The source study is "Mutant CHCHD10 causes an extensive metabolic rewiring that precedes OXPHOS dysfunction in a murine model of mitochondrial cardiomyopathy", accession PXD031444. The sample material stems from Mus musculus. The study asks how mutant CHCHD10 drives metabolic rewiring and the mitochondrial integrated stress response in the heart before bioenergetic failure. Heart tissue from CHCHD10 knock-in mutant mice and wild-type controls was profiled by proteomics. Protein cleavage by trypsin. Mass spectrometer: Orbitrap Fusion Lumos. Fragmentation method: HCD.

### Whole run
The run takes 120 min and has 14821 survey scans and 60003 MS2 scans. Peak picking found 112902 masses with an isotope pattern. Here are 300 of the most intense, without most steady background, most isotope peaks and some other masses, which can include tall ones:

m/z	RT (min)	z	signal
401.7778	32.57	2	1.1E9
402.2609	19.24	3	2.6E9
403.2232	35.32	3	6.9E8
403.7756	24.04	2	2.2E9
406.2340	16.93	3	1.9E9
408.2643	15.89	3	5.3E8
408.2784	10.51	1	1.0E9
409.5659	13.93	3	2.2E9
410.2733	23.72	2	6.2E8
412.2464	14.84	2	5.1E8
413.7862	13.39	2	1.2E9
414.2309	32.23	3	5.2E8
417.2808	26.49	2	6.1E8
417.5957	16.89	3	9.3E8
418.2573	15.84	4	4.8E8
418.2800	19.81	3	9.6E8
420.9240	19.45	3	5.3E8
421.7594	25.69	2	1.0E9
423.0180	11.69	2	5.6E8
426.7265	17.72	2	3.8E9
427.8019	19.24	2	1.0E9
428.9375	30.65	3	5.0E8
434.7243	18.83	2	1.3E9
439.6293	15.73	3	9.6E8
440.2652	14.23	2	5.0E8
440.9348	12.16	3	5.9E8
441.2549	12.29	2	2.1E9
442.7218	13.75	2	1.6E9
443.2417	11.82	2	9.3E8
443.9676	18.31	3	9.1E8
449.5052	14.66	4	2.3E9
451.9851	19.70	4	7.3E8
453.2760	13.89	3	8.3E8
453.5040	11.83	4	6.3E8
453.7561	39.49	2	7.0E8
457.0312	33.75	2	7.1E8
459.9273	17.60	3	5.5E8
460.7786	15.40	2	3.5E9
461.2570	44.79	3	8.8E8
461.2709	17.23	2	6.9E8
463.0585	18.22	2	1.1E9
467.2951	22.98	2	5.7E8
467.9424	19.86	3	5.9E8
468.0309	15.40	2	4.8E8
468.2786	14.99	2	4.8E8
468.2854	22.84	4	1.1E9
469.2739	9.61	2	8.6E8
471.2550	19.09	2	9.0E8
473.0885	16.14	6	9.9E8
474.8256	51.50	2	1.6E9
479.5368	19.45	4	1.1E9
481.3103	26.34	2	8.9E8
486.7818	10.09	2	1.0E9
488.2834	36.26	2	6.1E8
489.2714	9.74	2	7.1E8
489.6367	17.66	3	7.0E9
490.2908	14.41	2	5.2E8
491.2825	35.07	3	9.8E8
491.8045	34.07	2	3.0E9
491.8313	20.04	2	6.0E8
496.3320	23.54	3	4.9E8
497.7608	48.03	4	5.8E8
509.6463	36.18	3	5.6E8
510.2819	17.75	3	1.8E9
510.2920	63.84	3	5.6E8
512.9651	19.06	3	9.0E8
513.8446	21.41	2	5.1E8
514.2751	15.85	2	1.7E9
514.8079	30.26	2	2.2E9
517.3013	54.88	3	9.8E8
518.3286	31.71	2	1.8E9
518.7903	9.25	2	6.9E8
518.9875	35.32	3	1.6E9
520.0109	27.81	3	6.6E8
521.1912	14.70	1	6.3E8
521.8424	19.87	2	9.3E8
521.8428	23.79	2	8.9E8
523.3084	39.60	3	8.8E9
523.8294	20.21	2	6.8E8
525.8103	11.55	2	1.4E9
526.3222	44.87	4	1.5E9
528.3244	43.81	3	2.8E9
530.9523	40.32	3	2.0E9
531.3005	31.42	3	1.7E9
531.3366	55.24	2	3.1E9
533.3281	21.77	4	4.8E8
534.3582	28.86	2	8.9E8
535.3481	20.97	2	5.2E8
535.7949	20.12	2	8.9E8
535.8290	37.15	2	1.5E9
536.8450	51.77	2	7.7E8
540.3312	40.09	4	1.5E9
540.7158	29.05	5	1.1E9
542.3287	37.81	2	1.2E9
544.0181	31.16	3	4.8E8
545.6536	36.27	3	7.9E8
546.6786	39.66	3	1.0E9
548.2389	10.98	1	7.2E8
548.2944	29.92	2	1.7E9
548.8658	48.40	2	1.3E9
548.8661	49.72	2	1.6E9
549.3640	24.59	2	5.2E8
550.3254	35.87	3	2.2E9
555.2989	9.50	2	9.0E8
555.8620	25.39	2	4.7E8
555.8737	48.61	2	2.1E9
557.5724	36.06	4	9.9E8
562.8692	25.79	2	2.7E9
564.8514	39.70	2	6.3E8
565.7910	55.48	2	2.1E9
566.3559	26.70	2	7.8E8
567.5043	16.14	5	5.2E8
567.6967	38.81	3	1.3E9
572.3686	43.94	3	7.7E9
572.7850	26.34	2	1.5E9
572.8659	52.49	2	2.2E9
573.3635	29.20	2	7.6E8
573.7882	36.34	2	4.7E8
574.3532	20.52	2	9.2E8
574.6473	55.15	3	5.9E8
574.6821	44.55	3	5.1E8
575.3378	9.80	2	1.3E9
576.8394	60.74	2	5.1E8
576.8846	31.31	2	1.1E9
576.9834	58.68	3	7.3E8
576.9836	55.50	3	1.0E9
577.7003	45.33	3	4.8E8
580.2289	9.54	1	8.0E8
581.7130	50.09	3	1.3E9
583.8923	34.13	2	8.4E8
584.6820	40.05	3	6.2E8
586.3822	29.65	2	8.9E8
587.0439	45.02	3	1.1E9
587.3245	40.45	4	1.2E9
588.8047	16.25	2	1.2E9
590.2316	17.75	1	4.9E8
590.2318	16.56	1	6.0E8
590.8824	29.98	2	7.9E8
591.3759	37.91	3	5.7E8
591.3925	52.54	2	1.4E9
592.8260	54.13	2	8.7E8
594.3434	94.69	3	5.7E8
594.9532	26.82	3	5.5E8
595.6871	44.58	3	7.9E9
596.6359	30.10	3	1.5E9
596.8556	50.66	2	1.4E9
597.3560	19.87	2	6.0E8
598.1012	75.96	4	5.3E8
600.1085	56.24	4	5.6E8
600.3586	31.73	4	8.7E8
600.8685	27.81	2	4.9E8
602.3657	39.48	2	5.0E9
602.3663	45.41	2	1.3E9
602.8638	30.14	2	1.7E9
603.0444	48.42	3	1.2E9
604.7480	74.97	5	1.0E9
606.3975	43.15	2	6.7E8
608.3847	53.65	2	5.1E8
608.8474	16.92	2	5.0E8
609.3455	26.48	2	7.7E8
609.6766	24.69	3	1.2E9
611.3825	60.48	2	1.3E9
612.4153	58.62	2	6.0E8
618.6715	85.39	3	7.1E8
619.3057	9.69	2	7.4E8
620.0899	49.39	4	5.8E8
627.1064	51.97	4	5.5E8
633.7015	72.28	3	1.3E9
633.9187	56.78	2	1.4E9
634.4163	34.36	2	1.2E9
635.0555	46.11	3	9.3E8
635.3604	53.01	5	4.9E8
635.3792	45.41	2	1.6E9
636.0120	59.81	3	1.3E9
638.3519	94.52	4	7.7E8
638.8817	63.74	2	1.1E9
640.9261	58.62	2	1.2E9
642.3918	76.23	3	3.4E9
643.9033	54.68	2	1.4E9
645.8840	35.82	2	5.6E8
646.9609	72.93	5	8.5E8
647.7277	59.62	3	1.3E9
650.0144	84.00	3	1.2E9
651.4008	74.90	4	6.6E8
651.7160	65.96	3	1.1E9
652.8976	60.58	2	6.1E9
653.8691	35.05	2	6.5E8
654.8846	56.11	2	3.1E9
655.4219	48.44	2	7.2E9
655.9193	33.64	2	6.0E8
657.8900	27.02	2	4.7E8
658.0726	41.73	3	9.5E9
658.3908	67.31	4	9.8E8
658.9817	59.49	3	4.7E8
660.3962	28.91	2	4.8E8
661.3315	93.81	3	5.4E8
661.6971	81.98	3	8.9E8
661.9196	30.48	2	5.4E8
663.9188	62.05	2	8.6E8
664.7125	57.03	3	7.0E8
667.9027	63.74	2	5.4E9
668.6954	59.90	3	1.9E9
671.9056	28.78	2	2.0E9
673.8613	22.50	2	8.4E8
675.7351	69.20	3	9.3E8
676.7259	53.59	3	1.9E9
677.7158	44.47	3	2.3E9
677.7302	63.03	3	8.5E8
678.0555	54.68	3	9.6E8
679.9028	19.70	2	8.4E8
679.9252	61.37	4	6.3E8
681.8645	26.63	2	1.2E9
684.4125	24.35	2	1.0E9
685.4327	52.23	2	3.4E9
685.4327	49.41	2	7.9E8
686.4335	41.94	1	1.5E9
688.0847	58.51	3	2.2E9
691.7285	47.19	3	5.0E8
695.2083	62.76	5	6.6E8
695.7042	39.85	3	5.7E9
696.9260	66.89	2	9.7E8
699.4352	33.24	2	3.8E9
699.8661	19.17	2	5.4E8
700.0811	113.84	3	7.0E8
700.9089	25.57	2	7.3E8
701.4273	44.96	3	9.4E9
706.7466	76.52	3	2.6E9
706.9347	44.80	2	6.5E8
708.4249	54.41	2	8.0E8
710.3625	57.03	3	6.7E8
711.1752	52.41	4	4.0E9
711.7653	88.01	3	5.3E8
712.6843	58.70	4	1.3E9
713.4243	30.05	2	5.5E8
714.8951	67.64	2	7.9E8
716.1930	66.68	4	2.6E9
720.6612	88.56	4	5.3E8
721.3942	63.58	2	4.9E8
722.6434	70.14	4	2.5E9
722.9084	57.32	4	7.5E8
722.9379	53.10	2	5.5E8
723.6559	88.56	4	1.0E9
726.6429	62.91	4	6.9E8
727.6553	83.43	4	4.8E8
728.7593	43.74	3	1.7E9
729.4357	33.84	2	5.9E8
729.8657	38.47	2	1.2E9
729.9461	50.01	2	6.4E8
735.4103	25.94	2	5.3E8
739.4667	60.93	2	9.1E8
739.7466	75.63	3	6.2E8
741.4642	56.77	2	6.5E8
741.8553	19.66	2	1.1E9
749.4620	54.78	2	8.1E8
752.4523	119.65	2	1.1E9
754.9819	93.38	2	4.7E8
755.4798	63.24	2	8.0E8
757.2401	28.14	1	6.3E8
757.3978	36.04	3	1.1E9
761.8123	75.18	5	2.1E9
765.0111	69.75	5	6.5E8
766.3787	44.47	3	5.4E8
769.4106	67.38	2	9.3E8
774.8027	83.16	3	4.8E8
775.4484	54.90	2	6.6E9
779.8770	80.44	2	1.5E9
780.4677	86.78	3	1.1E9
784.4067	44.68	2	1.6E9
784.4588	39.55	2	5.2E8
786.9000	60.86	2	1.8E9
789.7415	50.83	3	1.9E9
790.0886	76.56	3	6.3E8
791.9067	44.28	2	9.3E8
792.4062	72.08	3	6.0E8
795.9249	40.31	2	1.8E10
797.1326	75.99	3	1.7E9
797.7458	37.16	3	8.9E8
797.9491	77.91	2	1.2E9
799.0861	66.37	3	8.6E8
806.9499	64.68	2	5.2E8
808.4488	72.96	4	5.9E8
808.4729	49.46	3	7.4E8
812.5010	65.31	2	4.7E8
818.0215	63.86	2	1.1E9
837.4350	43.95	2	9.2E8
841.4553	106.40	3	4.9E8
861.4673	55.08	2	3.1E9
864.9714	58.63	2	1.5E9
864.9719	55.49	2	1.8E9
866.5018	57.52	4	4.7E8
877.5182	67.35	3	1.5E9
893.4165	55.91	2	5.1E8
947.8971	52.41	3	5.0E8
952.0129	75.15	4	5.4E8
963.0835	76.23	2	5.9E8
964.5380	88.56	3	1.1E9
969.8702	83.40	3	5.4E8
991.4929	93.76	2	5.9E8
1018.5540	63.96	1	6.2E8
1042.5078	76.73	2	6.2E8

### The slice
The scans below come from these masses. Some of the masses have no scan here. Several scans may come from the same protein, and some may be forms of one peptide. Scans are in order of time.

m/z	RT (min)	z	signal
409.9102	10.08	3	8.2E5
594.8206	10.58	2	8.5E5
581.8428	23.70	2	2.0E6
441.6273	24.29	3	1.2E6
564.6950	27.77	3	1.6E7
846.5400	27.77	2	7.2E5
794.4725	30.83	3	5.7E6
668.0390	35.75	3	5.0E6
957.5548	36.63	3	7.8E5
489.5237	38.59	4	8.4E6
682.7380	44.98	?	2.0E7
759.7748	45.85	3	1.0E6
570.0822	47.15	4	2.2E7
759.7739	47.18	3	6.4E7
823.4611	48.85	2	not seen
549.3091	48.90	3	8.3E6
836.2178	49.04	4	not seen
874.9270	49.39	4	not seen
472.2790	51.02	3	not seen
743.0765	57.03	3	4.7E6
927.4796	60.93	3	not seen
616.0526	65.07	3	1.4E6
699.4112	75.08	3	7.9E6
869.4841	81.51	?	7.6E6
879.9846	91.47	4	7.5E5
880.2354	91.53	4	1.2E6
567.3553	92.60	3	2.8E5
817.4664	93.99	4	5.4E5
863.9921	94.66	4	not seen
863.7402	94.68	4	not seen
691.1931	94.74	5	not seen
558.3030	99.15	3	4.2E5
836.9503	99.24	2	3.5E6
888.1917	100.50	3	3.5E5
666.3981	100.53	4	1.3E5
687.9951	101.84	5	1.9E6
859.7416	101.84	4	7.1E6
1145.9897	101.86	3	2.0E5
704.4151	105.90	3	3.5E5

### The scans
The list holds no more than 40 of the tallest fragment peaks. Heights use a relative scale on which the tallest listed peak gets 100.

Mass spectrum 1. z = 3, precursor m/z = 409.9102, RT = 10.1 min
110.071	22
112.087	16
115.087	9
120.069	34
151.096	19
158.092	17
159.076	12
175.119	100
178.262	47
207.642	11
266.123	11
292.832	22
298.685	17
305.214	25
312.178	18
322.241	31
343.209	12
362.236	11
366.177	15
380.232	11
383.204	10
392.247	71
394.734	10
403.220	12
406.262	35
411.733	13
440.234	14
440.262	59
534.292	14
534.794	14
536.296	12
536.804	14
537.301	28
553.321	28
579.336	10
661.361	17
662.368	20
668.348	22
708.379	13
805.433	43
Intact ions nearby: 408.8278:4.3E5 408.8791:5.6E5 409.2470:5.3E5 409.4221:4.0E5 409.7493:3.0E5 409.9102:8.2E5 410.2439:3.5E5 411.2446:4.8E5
Possible peptides: {"[TMTpro]-TPERPPAR": "very high"}
From: Tripartite motif-containing protein 72 (Trim72, Q1XH17)
Annotation:
112.087 → R-NH3 immonium
158.092 → y1-NH3
175.119 → y1
298.685 → y5^2+
305.214 → tag ion
343.209 → y3
383.204 → PER internal
394.734 → b4^2+
403.220 → y7-NH3^2+
406.262 → b1
411.733 → y7^2+
440.262 → y4
579.336 → y5-NH3
708.379 → y6-NH3
805.433 → y7-NH3

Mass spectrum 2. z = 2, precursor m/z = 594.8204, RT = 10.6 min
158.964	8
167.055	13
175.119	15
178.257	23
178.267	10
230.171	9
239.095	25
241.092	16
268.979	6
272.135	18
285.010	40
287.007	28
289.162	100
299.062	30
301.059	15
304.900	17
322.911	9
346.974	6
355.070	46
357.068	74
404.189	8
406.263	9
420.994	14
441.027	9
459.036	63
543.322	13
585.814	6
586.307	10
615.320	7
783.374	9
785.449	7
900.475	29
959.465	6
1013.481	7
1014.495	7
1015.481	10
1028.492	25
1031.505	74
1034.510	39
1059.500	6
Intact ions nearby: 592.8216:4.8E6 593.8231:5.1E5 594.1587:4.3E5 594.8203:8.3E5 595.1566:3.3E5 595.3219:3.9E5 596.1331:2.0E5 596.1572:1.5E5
Possible peptides: no confident match

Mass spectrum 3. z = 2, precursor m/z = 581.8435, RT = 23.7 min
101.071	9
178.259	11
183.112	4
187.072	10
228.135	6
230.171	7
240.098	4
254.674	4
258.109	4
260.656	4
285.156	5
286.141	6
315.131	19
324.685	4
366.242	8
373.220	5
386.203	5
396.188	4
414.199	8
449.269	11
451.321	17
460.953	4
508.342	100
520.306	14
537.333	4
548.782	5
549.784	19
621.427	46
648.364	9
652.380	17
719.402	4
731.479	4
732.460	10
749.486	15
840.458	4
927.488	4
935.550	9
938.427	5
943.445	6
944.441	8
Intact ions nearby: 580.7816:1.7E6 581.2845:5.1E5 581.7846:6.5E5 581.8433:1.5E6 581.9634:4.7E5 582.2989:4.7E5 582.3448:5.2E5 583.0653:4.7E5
Possible peptides: {"GAVGEQLGK[TMTpro]": "very high"}
From: Tripartite motif-containing protein 72 (Trim72, Q1XH17)
Annotation:
101.071 → a2
187.072 → GE internal
228.135 → b3
240.098 → EQ-H2O internal
258.109 → EQ internal
285.156 → b4
286.141 → VGE internal
315.131 → GEQ internal
386.203 → a5
396.188 → b5-H2O
414.199 → b5
451.321 → y1
508.342 → y2
621.427 → y3
731.479 → y4-H2O
732.460 → y4-NH3
749.486 → y4
935.550 → y6

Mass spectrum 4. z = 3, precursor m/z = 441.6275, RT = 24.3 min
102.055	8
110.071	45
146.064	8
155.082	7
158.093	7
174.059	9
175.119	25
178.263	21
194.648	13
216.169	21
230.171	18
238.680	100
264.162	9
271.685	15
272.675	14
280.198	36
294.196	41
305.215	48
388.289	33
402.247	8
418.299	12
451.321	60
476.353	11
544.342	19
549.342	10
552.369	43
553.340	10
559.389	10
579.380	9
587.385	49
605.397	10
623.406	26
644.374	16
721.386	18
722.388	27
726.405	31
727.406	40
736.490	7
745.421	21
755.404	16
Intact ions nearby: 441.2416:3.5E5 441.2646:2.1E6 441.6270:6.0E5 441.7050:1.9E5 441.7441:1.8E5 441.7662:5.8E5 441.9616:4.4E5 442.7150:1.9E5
Possible peptides: none found

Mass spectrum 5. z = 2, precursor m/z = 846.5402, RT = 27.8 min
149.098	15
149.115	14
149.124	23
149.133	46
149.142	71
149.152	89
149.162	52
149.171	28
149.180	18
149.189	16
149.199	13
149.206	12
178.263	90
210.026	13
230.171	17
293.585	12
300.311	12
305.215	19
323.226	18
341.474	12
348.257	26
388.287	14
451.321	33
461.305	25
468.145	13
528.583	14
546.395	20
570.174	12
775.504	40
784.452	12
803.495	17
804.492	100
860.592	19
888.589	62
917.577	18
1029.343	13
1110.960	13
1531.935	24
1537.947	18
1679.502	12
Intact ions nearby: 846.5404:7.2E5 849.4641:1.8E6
Possible peptides: {"LK[TMTpro]TQLPQQK[TMTpro]": "very high"}
From: Tripartite motif-containing protein 72 (Trim72, Q1XH17)
Annotation:
305.215 → tag ion
451.321 → y1
546.395 → b2
775.504 → b4
804.492 → y4
860.592 → a5
888.589 → b5
917.577 → y5

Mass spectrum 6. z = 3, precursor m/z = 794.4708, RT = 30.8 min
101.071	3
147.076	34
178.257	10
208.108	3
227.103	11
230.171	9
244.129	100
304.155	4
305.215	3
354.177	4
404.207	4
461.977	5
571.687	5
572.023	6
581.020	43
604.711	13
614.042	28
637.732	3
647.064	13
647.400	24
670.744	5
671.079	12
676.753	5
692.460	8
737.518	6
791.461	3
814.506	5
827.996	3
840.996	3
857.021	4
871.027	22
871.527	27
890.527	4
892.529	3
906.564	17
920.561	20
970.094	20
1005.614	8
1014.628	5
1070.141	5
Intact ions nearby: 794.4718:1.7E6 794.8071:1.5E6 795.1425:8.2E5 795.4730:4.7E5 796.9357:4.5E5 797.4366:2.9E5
Possible peptides: {"[TMTpro]-K[TMTpro]VK[TMTpro]DENNVVAQPQ": "very high"}
From: Zinc-alpha-2-glycoprotein (Azgp1, Q64726)
Annotation:
101.071 → Q immonium
147.076 → y1
227.103 → y2-NH3
244.129 → y2
305.215 → tag ion
354.177 → y3-H2O
692.460 → b4^2+
737.518 → b1
871.027 → b7^2+
871.527 → b7^2+ iso1
920.561 → b8^2+
970.094 → b9^2+
1005.614 → b10^2+

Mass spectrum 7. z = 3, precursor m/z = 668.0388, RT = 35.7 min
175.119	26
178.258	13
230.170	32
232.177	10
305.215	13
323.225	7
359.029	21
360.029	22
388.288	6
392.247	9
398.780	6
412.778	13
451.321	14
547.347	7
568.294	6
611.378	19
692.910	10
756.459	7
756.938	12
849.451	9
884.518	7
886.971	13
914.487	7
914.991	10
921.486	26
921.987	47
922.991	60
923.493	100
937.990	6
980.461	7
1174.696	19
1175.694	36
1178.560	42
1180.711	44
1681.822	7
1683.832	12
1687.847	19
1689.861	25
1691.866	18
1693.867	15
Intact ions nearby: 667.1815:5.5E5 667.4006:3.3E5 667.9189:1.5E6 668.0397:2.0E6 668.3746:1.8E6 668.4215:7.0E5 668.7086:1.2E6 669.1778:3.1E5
Possible peptides: {"[TMTpro]-SK[TMTpro]PTAQYQWER": "very high"}
From: Endothelial cell-selective adhesion molecule (Esam, Q925F2)
Annotation:
175.119 → y1
305.215 → tag ion
392.247 → b1
412.778 → b2^2+
547.347 → b5^2+
611.378 → b6^2+
692.910 → b7^2+
756.938 → b8^2+
980.461 → y7
1178.560 → y9

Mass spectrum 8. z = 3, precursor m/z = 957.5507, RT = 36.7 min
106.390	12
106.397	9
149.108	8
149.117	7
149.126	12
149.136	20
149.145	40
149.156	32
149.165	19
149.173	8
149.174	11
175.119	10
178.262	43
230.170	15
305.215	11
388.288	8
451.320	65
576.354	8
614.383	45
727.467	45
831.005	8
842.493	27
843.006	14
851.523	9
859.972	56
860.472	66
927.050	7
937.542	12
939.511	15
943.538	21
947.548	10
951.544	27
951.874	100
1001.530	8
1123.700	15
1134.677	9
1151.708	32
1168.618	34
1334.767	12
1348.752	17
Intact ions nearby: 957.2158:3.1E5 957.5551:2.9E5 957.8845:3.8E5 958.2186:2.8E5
Possible peptides: {"[TMTpro]-RK[TMTpro]EEPPSLRPAPPPISGGGYR via the M+1 peak": "low"}
From: Fibrinogen beta chain (Fgb, Q8K0E8), if the peptide is right
Annotation:
175.119 → y1
305.215 → tag ion
576.354 → b4^2+
843.006 → b9-NH3^2+
851.523 → b9^2+
859.972 → y17^2+
860.472 → y17^2+ iso1
927.050 → b11-NH3^2+
951.544 → precursor-NH3^3+
951.874 → precursor-NH3^3+ iso1
1134.677 → b4-NH3
1151.708 → b4
1168.618 → y12

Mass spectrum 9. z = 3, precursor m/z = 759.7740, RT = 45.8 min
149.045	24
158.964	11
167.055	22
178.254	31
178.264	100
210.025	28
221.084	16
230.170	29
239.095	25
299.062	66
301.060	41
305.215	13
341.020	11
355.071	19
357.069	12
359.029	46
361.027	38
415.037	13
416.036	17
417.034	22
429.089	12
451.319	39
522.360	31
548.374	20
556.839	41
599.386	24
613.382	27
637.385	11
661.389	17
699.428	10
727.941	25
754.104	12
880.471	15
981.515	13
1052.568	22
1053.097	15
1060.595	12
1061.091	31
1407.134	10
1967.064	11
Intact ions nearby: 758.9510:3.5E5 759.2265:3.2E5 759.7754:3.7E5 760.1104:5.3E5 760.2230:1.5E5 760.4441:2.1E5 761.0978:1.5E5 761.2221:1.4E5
Possible peptides: {"[TMTpro]-K[TMTpro]GFGNIATNEDAK[TMTpro]": "very high"}
From: Fibrinogen beta chain (Fgb, Q8K0E8)
Annotation:
305.215 → tag ion
451.319 → y1
522.360 → y2
556.839 → b5^2+
613.382 → b6^2+
637.385 → y3
699.428 → b8^2+
754.104 → precursor-NH3^3+
880.471 → y5
981.515 → y6
1052.568 → y7

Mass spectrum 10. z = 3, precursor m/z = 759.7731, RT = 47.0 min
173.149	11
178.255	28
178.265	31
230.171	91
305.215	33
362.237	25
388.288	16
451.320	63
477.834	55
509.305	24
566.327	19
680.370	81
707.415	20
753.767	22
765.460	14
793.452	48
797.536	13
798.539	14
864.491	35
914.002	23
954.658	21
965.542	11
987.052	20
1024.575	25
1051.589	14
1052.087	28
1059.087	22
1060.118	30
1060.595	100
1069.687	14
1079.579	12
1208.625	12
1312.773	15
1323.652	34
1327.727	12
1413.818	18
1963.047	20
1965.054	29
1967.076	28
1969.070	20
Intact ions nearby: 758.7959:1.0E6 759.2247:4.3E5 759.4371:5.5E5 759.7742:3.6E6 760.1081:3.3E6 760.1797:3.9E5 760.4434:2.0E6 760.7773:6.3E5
Possible peptides: {"[TMTpro]-GFGNIATNEDAK[TMTpro]K[TMTpro]": "very high"}
From: Fibrinogen beta chain (Fgb, Q8K0E8)
Annotation:
305.215 → tag ion
362.237 → b1
451.320 → y1
477.834 → y3^2+
509.305 → b2
566.327 → b3
680.370 → b4
707.415 → y7^2+
753.767 → precursor-H2O^3+
765.460 → a5
793.452 → b5
864.491 → b6
914.002 → b12^2+
954.658 → y3
965.542 → b7
1051.589 → a8
1069.687 → y4
1079.579 → b8
1208.625 → b9
1312.773 → y6
1323.652 → b10
1413.818 → y7

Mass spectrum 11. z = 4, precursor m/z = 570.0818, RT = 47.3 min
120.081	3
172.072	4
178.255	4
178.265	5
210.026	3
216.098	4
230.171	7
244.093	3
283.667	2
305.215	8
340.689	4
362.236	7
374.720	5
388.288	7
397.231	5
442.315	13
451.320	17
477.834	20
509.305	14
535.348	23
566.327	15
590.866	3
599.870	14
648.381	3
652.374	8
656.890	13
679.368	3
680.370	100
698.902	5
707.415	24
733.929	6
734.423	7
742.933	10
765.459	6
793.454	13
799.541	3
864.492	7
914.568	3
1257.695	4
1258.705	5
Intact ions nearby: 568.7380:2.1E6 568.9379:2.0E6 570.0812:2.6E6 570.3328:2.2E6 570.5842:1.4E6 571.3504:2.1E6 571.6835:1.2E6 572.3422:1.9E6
The same neutral mass as scan 10, in a different charge state and at about the same time. The peaks in common include that scan's b2, b3, b4, b5, b6, y1, y3^2+ and y7^2+.
Possible peptides: {"[TMTpro]-GFGNIATNEDAK[TMTpro]K[TMTpro]": "very high"}
From: Fibrinogen beta chain (Fgb, Q8K0E8)
Annotation:
120.081 → F immonium
172.072 → GN internal
216.098 → TN internal
244.093 → NE internal
305.215 → tag ion
362.236 → b1
442.315 → y2^2+
451.320 → y1
477.834 → y3^2+
509.305 → b2
535.348 → y4^2+
566.327 → b3
590.866 → y5-H2O^2+
599.870 → y5^2+
648.381 → y6-NH3^2+
652.374 → a4
656.890 → y6^2+
680.370 → b4
698.902 → y7-NH3^2+
707.415 → y7^2+
733.929 → y8-H2O^2+
734.423 → y8-NH3^2+
742.933 → y8^2+
765.459 → a5
793.454 → b5
864.492 → b6

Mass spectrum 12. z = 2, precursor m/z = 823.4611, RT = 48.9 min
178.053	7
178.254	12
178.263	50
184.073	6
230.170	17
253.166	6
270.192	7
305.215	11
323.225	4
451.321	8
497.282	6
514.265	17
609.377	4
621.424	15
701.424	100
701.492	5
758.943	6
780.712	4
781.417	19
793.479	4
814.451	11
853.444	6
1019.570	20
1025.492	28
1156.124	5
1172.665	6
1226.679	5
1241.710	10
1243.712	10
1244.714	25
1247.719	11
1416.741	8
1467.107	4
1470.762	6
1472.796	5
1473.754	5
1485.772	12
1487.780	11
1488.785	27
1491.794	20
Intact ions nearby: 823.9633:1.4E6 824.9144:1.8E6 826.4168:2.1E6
Possible peptides: {"EDLRLPEGDLGK[TMTpro]": "very high"}
From: Eukaryotic translation initiation factor 5A-1 (Eif5a, P63242)
Annotation:
305.215 → tag ion
451.321 → y1
514.265 → b4
621.424 → y3
701.424 → y10^2+
758.943 → y11^2+
793.479 → y5
814.451 → precursor-H2O^2+
853.444 → b7
1019.570 → y7
1025.492 → b9

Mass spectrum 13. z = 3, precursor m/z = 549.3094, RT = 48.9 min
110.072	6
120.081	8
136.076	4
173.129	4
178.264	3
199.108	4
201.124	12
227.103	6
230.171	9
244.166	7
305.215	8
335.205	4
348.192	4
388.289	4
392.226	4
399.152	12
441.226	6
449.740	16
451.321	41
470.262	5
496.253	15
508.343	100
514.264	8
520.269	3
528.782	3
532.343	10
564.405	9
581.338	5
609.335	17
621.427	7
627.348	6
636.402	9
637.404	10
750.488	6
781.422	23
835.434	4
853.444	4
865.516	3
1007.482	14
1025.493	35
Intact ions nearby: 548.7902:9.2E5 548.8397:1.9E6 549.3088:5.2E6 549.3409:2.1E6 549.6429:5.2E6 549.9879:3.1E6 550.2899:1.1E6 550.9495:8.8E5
Same neutral mass as scan 12, in a different charge state and at about the same time. Shared peaks include that scan's b4, b7, b9, y1 and y3.
Possible peptides: {"EDLRLPEGDLGK[TMTpro]": "very high"}
From: Eukaryotic translation initiation factor 5A-1 (Eif5a, P63242)
Annotation:
199.108 → PE-CO internal
227.103 → PE internal
305.215 → tag ion
399.152 → PEGD internal
451.321 → y1
496.253 → b4-H2O
508.343 → y2
514.264 → b4
609.335 → b5-H2O
621.427 → y3
627.348 → b5
835.434 → b7-H2O
853.444 → b7
1007.482 → b9-H2O
1025.493 → b9

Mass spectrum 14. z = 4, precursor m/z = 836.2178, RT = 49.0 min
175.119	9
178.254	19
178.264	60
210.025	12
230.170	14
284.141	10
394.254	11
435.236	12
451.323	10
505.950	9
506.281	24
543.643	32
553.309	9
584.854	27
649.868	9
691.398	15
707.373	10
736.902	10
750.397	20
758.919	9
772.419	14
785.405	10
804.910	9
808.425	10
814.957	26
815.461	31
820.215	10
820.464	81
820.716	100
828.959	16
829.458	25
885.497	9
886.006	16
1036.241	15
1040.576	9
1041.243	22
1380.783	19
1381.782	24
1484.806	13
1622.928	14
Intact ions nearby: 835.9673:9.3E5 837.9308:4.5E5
Possible peptides: {"[TMTpro]-K[TMTpro]GGETSEM[Oxidation]YLIQPDTSIK[TMTpro]PYR": "low"}
From: Fibrinogen beta chain (Fgb, Q8K0E8), if the peptide is right
Annotation:
175.119 → y1
435.236 → y3
584.854 → b6^2+
820.215 → precursor-CH4SO^4+
1380.783 → y9
1381.782 → y9 iso1

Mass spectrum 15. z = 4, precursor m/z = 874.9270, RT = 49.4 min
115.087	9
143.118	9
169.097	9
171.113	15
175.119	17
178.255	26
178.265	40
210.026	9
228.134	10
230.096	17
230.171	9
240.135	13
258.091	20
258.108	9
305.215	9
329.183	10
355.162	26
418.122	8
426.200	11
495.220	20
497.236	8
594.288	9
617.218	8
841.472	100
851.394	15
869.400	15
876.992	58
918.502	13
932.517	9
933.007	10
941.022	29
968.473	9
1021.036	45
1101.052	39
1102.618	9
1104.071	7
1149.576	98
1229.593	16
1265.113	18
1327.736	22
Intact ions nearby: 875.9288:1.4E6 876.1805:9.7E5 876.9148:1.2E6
Possible peptides: {"VAGEPAADGTVAC[Carbamidomethyl]PC[Carbamidomethyl]C[Carbamidomethyl]QAPTRPQALSTNLQLSR": "high"}
From: Tripartite motif-containing protein 72 (Trim72, Q1XH17)
Annotation:
143.118 → a2
169.097 → PA internal
171.113 → b2
175.119 → y1
228.134 → b3
230.096 → C[Carbamidomethyl]P-CO internal
240.135 → PAA internal
258.091 → C[Carbamidomethyl]P internal
258.108 → AGE internal
329.183 → TNL internal
355.162 → AGEP internal
418.122 → C[Carbamidomethyl]PC[Carbamidomethyl] internal
617.218 → PC[Carbamidomethyl]C[Carbamidomethyl]QA internal
841.472 → y15^2+
851.394 → b10-H2O
869.400 → b10
876.992 → y16^2+
918.502 → y8
941.022 → y17^2+
968.473 → b11
1021.036 → y18^2+
1101.052 → y19^2+
1102.618 → y10
1149.576 → y20^2+
1229.593 → y21^2+
1265.113 → y22^2+
1327.736 → y12

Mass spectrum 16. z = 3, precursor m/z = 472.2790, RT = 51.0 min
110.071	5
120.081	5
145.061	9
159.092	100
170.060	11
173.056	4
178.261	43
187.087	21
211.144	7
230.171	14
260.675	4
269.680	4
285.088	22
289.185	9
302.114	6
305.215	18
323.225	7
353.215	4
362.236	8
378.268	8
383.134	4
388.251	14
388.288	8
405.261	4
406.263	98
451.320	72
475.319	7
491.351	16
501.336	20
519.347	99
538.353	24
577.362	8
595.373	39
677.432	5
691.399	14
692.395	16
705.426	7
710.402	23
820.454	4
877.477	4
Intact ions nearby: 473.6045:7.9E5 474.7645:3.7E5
Possible peptides: {"[TMTpro]-TIWDGSK[TMTpro]": "very high"}
From: Adenylyl cyclase-associated protein 2 (Cap2, Q9CYT6)
Annotation:
145.061 → GS internal
159.092 → W immonium
173.056 → DG internal
260.675 → y2-H2O^2+
269.680 → y2^2+
289.185 → y3-H2O^2+
302.114 → WD internal
305.215 → tag ion
378.268 → a1
406.263 → b1
451.320 → y1
491.351 → a2
501.336 → b2-H2O
519.347 → b2
538.353 → y2
577.362 → y3-H2O
595.373 → y3
677.432 → a3
692.395 → y4-H2O
705.426 → b3
710.402 → y4
820.454 → b4
877.477 → b5

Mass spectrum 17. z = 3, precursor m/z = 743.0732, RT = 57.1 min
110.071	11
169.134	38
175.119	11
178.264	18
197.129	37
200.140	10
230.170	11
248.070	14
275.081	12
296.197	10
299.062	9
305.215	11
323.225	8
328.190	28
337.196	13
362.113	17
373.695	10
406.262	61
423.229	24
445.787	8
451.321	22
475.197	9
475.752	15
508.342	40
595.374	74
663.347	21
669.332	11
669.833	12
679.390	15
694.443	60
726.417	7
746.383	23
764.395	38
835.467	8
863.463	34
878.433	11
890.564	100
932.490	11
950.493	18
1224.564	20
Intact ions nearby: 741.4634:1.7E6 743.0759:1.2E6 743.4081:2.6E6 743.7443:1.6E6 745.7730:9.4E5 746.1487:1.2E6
Possible peptides: {"[TMTpro]-TPC[Carbamidomethyl]TVSC[Carbamidomethyl]NIPVVSGK[TMTpro]": "very high"}
From: Fibrinogen beta chain (Fgb, Q8K0E8)
Annotation:
169.134 → PV-CO internal
197.129 → PV internal
248.070 → SC[Carbamidomethyl] internal
275.081 → C[Carbamidomethyl]N internal
296.197 → PVV internal
305.215 → tag ion
362.113 → SC[Carbamidomethyl]N internal
406.262 → b1
445.787 → y6^2+
451.321 → y1
475.197 → SC[Carbamidomethyl]NI internal
508.342 → y2
595.374 → y3
663.347 → b3
694.443 → y4
746.383 → b4-H2O
764.395 → b4
835.467 → a5
863.463 → b5
890.564 → y6
932.490 → b6-H2O
950.493 → b6
1224.564 → b8

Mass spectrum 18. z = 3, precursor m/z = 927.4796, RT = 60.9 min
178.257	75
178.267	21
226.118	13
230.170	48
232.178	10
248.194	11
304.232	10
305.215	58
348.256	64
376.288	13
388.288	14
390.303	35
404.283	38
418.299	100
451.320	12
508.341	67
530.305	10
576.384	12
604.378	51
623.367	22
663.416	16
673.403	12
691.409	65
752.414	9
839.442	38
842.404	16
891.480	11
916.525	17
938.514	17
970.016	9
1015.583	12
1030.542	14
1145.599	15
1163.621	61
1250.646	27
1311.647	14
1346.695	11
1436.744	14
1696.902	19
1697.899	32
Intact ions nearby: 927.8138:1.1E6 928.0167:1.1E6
Possible peptides: {"[TMTpro]-VYC[Carbamidomethyl]DMK[TMTpro]TENGGWTVIQNR via the M+1 peak": "low", "[TMTpro]-VYC[Carbamidomethyl]DMK[TMTpro]TEN[Deamidated]GGWTVIQNR": "very low"}
Deamidation and a 13C precursor both add about 1 Da.
From: Fibrinogen beta chain (Fgb, Q8K0E8), if the peptide is right
Annotation under the best match:
305.215 → tag ion
376.288 → a1
404.283 → b1
530.305 → y4
842.404 → b4
1030.542 → y9

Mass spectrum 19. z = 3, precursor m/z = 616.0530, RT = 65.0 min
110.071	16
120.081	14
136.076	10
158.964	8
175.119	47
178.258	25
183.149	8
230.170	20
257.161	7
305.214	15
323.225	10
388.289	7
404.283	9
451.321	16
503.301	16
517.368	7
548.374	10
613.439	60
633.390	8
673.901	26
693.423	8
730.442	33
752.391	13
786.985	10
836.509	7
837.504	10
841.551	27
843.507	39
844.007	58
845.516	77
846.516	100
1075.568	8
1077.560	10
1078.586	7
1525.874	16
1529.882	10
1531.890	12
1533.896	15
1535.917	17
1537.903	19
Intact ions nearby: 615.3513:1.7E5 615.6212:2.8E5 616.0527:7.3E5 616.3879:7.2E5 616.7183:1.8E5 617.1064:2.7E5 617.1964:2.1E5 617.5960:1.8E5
Possible peptides: none found

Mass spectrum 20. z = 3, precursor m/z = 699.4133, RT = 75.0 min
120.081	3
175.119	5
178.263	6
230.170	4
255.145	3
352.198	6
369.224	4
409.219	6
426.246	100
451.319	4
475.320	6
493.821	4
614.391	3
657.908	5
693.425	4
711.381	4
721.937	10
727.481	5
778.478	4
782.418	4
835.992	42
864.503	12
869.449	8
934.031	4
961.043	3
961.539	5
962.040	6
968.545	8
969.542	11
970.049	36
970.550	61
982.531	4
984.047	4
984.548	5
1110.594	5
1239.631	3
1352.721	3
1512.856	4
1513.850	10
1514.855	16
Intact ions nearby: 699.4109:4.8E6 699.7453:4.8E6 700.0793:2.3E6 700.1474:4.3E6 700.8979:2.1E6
Possible peptides: {"[TMTpro]-AVIRLEQLSAGLDGPPR": "very high"}
From: Adenylyl cyclase-associated protein 2 (Cap2, Q9CYT6)
Annotation:
175.119 → y1
255.145 → y2-NH3
352.198 → y3-NH3
369.224 → y3
409.219 → y4-NH3
426.246 → y4
475.320 → b2
493.821 → b6^2+
614.391 → b8^2+
657.908 → b9^2+
693.425 → b10^2+
711.381 → y7
721.937 → b11^2+
727.481 → b4-NH3
778.478 → b12^2+
782.418 → y8
835.992 → b13^2+
864.503 → b14^2+
869.449 → y9
982.531 → y10
1110.594 → y11
1239.631 → y12
1352.721 → y13

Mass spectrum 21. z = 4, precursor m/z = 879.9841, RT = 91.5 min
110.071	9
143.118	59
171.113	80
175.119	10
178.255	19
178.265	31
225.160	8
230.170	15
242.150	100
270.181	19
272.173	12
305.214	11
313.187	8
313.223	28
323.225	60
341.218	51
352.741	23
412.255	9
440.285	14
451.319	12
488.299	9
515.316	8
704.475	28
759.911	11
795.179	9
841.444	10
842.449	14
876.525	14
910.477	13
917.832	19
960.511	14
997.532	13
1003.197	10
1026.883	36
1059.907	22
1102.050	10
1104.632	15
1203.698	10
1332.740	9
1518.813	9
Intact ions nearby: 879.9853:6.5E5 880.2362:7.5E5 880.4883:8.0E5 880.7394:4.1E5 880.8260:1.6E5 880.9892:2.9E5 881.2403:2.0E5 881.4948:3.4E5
Possible peptides: {"[TMTpro]-AVAVVAQQLLSQGEHYWEVEVGDK[TMTpro]PR": "high"}
From: Tripartite motif-containing protein 72 (Trim72, Q1XH17)
Annotation:
110.071 → H immonium
175.119 → y1
270.181 → VAV internal
272.173 → y2
305.214 → tag ion
341.218 → AVVA internal
352.741 → y3^2+
488.299 → y6^2+
704.475 → y3
759.911 → y10^2+
841.444 → y11^2+
876.525 → y5
1102.050 → y16-NH3^2+
1104.632 → y7
1203.698 → y8
1332.740 → y9
1518.813 → y10

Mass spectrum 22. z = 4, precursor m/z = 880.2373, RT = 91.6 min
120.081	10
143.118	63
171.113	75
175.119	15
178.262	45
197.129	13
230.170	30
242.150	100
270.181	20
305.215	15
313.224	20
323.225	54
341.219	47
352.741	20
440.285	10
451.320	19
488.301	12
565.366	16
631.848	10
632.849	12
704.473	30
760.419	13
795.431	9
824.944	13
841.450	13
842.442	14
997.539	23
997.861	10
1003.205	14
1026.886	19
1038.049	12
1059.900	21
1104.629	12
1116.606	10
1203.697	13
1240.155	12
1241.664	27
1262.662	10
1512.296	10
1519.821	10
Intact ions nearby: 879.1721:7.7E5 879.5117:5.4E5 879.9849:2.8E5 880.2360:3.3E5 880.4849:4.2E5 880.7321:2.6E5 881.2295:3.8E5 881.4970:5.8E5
Possible peptides: {"[TMTpro]-AVAVVAQQLLSQGEHYWEVEVGDK[TMTpro]PR via the M+1 peak": "low"}
From: Tripartite motif-containing protein 72 (Trim72, Q1XH17), if the peptide is right
Annotation:
175.119 → y1
305.215 → tag ion
352.741 → y3^2+
488.301 → y6^2+
704.473 → y3
841.450 → y11^2+
1104.629 → y7
1203.697 → y8
1262.662 → b20-H2O^2+

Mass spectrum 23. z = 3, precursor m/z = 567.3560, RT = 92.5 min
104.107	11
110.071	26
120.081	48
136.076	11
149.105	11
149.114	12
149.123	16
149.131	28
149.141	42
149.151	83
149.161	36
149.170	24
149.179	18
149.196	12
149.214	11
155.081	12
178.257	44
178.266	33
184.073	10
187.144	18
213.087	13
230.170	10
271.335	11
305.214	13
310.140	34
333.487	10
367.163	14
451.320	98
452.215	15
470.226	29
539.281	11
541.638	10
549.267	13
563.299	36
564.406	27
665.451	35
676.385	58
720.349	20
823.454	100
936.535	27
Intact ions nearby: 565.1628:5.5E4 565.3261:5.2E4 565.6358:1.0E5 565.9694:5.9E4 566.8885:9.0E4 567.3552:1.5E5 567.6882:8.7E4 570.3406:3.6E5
Possible peptides: {"[TMTpro]-EEIFLVTLK[TMTpro]": "very high"}
From: Zinc-alpha-2-glycoprotein (Azgp1, Q64726)
Annotation:
120.081 → F immonium
305.214 → tag ion
451.320 → y1
563.299 → b2
564.406 → y2
665.451 → y3
676.385 → b3
823.454 → b4
936.535 → b5

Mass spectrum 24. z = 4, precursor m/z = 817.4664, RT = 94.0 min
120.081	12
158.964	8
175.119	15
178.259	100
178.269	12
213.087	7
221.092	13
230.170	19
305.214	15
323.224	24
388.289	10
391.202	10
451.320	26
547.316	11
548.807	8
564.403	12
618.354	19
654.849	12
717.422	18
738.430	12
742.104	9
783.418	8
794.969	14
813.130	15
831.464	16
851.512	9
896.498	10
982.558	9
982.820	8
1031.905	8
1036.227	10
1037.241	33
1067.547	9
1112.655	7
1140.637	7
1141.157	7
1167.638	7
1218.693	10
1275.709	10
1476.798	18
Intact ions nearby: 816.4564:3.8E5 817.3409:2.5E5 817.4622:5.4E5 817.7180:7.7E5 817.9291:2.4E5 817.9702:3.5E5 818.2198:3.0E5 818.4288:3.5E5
Possible peptides: {"[TMTpro]-GANAVNPDK[TMTpro]LLVITVATAETEGYRR": "high"}
From: Multifunctional procollagen lysine hydroxylase and glycosyltransferase LH3 (Plod3, Q9R0E1)
Annotation:
175.119 → y1
305.214 → tag ion
391.202 → y6^2+
547.316 → b3
618.354 → b4
717.422 → b5
738.430 → b9^2+
742.104 → y17^3+
783.418 → y14^2+
794.969 → b10^2+
831.464 → b6
851.512 → b11^2+
896.498 → y16^2+
1112.655 → y17^2+
1218.693 → y19^2+
1275.709 → y20^2+

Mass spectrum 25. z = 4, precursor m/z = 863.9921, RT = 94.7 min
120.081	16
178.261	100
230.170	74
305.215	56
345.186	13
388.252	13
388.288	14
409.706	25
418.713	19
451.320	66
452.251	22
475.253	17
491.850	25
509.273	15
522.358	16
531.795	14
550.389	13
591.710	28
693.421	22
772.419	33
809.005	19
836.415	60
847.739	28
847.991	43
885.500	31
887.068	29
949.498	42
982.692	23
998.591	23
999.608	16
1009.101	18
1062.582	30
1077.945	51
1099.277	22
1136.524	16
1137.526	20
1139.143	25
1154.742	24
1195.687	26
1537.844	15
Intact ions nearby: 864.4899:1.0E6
Possible peptides: {"[TMTpro]-M[Oxidation]GPTELLIEMEDWK[TMTpro]GDK[TMTpro]VK[TMTpro] via the M+1 peak": "very high"}
From: Fibrinogen beta chain (Fgb, Q8K0E8)
Annotation:
305.215 → tag ion
451.320 → y1
452.251 → b1
491.850 → y3^2+
509.273 → b2
550.389 → y2
591.710 → y7^3+
772.419 → b5-CH4SO
836.415 → b5
847.739 → precursor-CH4SO^4+
847.991 → precursor-CH4SO^4+ iso1
885.500 → b6-CH4SO
887.068 → y7^2+
949.498 → b6
982.692 → y3
998.591 → b7-CH4SO
1009.101 → y9^2+
1062.582 → b7
1139.143 → y11^2+
1154.742 → y5
1195.687 → y12^2+

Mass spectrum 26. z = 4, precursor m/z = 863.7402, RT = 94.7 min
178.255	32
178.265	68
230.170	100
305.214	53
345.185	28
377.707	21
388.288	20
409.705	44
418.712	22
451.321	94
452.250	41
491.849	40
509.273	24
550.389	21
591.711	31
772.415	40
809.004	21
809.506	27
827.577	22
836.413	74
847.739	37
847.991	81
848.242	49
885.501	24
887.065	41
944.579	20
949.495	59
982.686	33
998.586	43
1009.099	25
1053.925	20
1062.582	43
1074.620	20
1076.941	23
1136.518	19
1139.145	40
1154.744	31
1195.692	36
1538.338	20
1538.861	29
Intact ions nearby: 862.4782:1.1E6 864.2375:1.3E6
Possible peptides: {"[TMTpro]-M[Oxidation]GPTELLIEMEDWK[TMTpro]GDK[TMTpro]VK[TMTpro]": "very high"}
From: Fibrinogen beta chain (Fgb, Q8K0E8)
Annotation:
305.214 → tag ion
451.321 → y1
452.250 → b1
491.849 → y3^2+
509.273 → b2
550.389 → y2
591.711 → y7^3+
772.415 → b5-CH4SO
836.413 → b5
847.739 → precursor-CH4SO^4+
847.991 → precursor-CH4SO^4+ iso1
848.242 → precursor-CH4SO^4+ iso2
885.501 → b6-CH4SO
887.065 → y7^2+
944.579 → y8^2+
949.495 → b6
982.686 → y3
998.586 → b7-CH4SO
1009.099 → y9^2+
1062.582 → b7
1074.620 → y10^2+
1139.145 → y11^2+
1154.744 → y5
1195.692 → y12^2+

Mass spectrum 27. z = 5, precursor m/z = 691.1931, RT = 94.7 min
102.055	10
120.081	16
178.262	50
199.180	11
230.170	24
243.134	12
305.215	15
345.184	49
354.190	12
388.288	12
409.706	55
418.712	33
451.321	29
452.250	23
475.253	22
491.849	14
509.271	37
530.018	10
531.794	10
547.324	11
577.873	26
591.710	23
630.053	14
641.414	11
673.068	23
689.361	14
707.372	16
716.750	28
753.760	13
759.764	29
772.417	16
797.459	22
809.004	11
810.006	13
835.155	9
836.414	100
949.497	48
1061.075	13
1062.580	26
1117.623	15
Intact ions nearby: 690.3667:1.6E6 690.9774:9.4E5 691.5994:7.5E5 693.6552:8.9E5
Same neutral mass as scan 26, in a different charge state and at about the same time. Shared peaks include scan 26's b1, b2, b5, b6, b7, y1, y3^2+ and y7^3+.
Possible peptides: {"[TMTpro]-M[Oxidation]GPTELLIEMEDWK[TMTpro]GDK[TMTpro]VK[TMTpro]": "very high"}
From: Fibrinogen beta chain (Fgb, Q8K0E8)
Annotation:
102.055 → E immonium
243.134 → EL internal
305.215 → tag ion
451.321 → y1
452.250 → b1
491.849 → y3^2+
509.271 → b2
577.873 → y5^2+
591.710 → y7^3+
630.053 → y8^3+
673.068 → y9^3+
689.361 → b4-H2O
707.372 → b4
716.750 → y10^3+
759.764 → y11^3+
772.417 → b5-CH4SO
797.459 → y12^3+
835.155 → y13^3+
836.414 → b5
949.497 → b6
1062.580 → b7

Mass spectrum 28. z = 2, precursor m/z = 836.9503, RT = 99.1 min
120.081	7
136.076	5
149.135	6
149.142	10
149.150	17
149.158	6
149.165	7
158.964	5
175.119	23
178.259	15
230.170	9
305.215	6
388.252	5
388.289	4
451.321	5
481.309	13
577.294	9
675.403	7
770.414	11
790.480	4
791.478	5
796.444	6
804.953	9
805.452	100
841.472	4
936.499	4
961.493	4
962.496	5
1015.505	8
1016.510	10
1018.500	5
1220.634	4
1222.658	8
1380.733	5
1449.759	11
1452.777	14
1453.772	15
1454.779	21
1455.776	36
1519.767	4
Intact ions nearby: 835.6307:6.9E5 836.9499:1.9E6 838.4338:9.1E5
Possible peptides: {"[TMTpro]-M[Oxidation]FLAALESSLDR": "high"}
From: Tripartite motif-containing protein 72 (Trim72, Q1XH17)
Annotation:
120.081 → F immonium
175.119 → y1
305.215 → tag ion
577.294 → y5
790.480 → b5-CH4SO
804.953 → precursor-CH4SO^2+
961.493 → y9
962.496 → y9 iso1

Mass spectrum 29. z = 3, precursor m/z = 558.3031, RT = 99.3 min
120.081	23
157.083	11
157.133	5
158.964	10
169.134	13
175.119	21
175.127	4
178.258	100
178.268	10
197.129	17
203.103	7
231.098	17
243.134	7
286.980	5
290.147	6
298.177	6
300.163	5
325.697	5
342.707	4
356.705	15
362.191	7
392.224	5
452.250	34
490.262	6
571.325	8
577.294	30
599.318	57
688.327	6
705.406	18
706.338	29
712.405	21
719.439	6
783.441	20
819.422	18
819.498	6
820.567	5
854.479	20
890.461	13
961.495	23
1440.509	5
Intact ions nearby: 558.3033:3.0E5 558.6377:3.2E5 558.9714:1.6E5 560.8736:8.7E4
The same neutral mass as scan 28, in a different charge state and at about the same time. Recurring here: scan 28's y1, y5 and y9.
Possible peptides: {"[TMTpro]-M[Oxidation]FLAALESSLDR": "very high"}
From: Tripartite motif-containing protein 72 (Trim72, Q1XH17)
Annotation:
120.081 → F immonium
175.119 → y1
243.134 → LE internal
290.147 → y2
452.250 → b1
490.262 → y4
571.325 → a2
577.294 → y5
599.318 → b2
688.327 → y6-H2O
706.338 → y6
712.405 → b3
719.439 → b4-CH4SO
783.441 → b4
819.422 → y7
854.479 → b5
890.461 → y8
961.495 → y9

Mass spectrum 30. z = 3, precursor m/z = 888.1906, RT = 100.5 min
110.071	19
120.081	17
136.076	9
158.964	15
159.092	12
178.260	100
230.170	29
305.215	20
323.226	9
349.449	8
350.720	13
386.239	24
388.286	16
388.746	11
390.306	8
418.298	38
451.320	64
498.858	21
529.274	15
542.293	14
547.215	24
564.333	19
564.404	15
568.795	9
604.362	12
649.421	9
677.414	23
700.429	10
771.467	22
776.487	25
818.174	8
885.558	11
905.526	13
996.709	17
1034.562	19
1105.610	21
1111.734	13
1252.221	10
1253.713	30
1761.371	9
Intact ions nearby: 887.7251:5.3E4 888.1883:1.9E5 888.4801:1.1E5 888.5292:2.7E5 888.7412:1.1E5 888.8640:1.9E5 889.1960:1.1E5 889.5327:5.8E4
Possible peptides: {"[TMTpro]-TGTLVEEAFWIDK[TMTpro]IK[TMTpro]": "very high"}
From: Apoptotic chromatin condensation inducer in the nucleus (Acin1, Q9JIX8)
Annotation:
120.081 → F immonium
159.092 → W immonium
305.215 → tag ion
451.320 → y1
498.858 → y3^2+
564.333 → b3
564.404 → y2
649.421 → a4
677.414 → b4
776.487 → b5
905.526 → b6
996.709 → y3
1034.562 → b7
1105.610 → b8
1111.734 → y4

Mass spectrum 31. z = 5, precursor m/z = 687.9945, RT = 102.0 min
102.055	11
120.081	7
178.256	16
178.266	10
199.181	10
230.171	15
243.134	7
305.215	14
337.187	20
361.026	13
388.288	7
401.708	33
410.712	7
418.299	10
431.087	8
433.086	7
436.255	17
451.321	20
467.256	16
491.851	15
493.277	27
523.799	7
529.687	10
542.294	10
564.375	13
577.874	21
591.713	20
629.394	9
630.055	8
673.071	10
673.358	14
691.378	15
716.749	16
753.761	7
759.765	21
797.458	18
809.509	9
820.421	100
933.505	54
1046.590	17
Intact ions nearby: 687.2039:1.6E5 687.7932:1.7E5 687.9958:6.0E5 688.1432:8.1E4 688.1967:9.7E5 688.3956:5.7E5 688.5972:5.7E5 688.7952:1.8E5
Against scan 27, this peptide measures about 15.99 Da lighter. Recurring here: that scan's y3^2+, y5^2+, y7^3+, y8^3+, y9^3+, y10^3+, y11^3+ and y12^3+. Moved by the same mass: scan 27's b1 to 436.255, b2 to 493.277, b4 to 691.378, b5 to 820.421, b6 to 933.505.
Possible peptides: {"[TMTpro]-MGPTELLIEMEDWK[TMTpro]GDK[TMTpro]VK[TMTpro]": "very high"}
From: Fibrinogen beta chain (Fgb, Q8K0E8)
Annotation:
102.055 → E immonium
243.134 → EL internal
305.215 → tag ion
436.255 → b1
451.321 → y1
491.851 → y3^2+
493.277 → b2
529.687 → y6^3+
577.874 → y5^2+
591.713 → y7^3+
630.055 → y8^3+
673.071 → y9^3+
691.378 → b4
716.749 → y10^3+
759.765 → y11^3+
797.458 → y12^3+
820.421 → b5
933.505 → b6
1046.590 → b7

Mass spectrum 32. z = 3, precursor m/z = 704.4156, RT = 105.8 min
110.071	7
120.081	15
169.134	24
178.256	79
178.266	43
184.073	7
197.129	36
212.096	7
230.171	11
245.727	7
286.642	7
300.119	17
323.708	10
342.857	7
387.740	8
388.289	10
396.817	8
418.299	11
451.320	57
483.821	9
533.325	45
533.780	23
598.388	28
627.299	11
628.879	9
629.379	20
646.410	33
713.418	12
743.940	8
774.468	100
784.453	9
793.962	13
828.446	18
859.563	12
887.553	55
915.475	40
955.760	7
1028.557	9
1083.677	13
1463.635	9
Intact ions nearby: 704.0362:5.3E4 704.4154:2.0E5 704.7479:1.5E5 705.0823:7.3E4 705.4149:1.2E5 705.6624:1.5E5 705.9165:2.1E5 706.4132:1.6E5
Possible peptides: {"[TMTpro]-LDIQLPVISDDFK[TMTpro]": "very high"}
From: Tripartite motif-containing protein 72 (Trim72, Q1XH17)
Annotation:
120.081 → F immonium
169.134 → PV-CO internal
197.129 → PV internal
418.299 → b1
451.320 → y1
533.325 → b2
598.388 → y2
627.299 → PVISDD internal
646.410 → b3
713.418 → y3
774.468 → b4
828.446 → y4
859.563 → a5
887.553 → b5
915.475 → y5
1028.557 → y6
1083.677 → b7

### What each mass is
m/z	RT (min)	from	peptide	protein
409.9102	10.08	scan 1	[TMTpro]-TPERPPAR	Trim72
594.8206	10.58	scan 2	unknown	-
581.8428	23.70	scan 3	GAVGEQLGK[TMTpro]	Trim72
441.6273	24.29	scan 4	unknown	-
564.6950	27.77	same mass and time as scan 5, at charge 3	LK[TMTpro]TQLPQQK[TMTpro]	Trim72
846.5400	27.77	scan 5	LK[TMTpro]TQLPQQK[TMTpro]	Trim72
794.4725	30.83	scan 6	[TMTpro]-K[TMTpro]VK[TMTpro]DENNVVAQPQ	Azgp1
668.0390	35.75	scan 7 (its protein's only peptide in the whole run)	[TMTpro]-SK[TMTpro]PTAQYQWER	Esam (rests on one peptide)
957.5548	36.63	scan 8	[TMTpro]-RK[TMTpro]EEPPSLRPAPPPISGGGYR via the M+1 peak (uncertain)	Fgb, if the peptide is right
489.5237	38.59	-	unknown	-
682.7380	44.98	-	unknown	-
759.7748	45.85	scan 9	[TMTpro]-K[TMTpro]GFGNIATNEDAK[TMTpro]	Fgb
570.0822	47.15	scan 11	[TMTpro]-GFGNIATNEDAK[TMTpro]K[TMTpro]	Fgb
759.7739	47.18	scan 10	[TMTpro]-GFGNIATNEDAK[TMTpro]K[TMTpro]	Fgb
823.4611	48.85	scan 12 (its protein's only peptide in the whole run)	EDLRLPEGDLGK[TMTpro]	Eif5a (rests on one peptide)
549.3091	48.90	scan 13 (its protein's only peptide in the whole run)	EDLRLPEGDLGK[TMTpro]	Eif5a (rests on one peptide)
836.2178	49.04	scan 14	[TMTpro]-K[TMTpro]GGETSEM[Oxidation]YLIQPDTSIK[TMTpro]PYR (uncertain)	Fgb, if the peptide is right
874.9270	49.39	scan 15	VAGEPAADGTVAC[Carbamidomethyl]PC[Carbamidomethyl]C[Carbamidomethyl]QAPTRPQALSTNLQLSR	Trim72
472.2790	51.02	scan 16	[TMTpro]-TIWDGSK[TMTpro]	Cap2
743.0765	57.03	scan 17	[TMTpro]-TPC[Carbamidomethyl]TVSC[Carbamidomethyl]NIPVVSGK[TMTpro]	Fgb
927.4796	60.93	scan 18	[TMTpro]-VYC[Carbamidomethyl]DMK[TMTpro]TENGGWTVIQNR via the M+1 peak (uncertain)	Fgb, if the peptide is right
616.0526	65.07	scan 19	unknown	-
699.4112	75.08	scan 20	[TMTpro]-AVIRLEQLSAGLDGPPR	Cap2
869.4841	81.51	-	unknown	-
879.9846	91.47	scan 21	[TMTpro]-AVAVVAQQLLSQGEHYWEVEVGDK[TMTpro]PR	Trim72
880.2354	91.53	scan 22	[TMTpro]-AVAVVAQQLLSQGEHYWEVEVGDK[TMTpro]PR via the M+1 peak (uncertain)	Trim72, if the peptide is right
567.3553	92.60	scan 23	[TMTpro]-EEIFLVTLK[TMTpro]	Azgp1
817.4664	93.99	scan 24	[TMTpro]-GANAVNPDK[TMTpro]LLVITVATAETEGYRR	Plod3
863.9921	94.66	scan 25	[TMTpro]-M[Oxidation]GPTELLIEMEDWK[TMTpro]GDK[TMTpro]VK[TMTpro] via the M+1 peak	Fgb
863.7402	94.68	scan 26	[TMTpro]-M[Oxidation]GPTELLIEMEDWK[TMTpro]GDK[TMTpro]VK[TMTpro]	Fgb
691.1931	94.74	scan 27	[TMTpro]-M[Oxidation]GPTELLIEMEDWK[TMTpro]GDK[TMTpro]VK[TMTpro]	Fgb
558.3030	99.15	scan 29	[TMTpro]-M[Oxidation]FLAALESSLDR	Trim72
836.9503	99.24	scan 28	[TMTpro]-M[Oxidation]FLAALESSLDR	Trim72
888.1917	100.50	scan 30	[TMTpro]-TGTLVEEAFWIDK[TMTpro]IK[TMTpro]	Acin1
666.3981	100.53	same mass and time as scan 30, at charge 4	[TMTpro]-TGTLVEEAFWIDK[TMTpro]IK[TMTpro]	Acin1
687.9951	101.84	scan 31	[TMTpro]-MGPTELLIEMEDWK[TMTpro]GDK[TMTpro]VK[TMTpro]	Fgb
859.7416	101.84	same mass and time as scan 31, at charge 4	[TMTpro]-MGPTELLIEMEDWK[TMTpro]GDK[TMTpro]VK[TMTpro]	Fgb
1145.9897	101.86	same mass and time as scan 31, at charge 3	[TMTpro]-MGPTELLIEMEDWK[TMTpro]GDK[TMTpro]VK[TMTpro]	Fgb
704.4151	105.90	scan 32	[TMTpro]-LDIQLPVISDDFK[TMTpro]	Trim72

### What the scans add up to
- Scans 1, 3, 5, 15, 21, 28, 29 and 32: 7 peptides of Tripartite motif-containing protein 72 (Trim72, Q1XH17). These scans cover residues 41-73, 129-137, 170-178, 181-192, 261-273, 331-356 and 405-412 of its 477 residues. Scan 22 may belong here too.
- Scans 6 and 23: 2 peptides of Zinc-alpha-2-glycoprotein (Azgp1, Q64726). These scans cover residues 89-97 and 295-307 of its 307 residues.
- Scans 9, 10, 11, 17, 25, 26, 27 and 31: 4 peptides of Fibrinogen beta chain (Fgb, Q8K0E8). These scans cover residues 215-229, 291-304 and 325-343 of its 481 residues. Scans 8, 14 and 18 may belong here too.
- Scans 16 and 20: 2 peptides of Adenylyl cyclase-associated protein 2 (Cap2, Q9CYT6). These scans cover residues 14-30 and 460-466 of its 476 residues.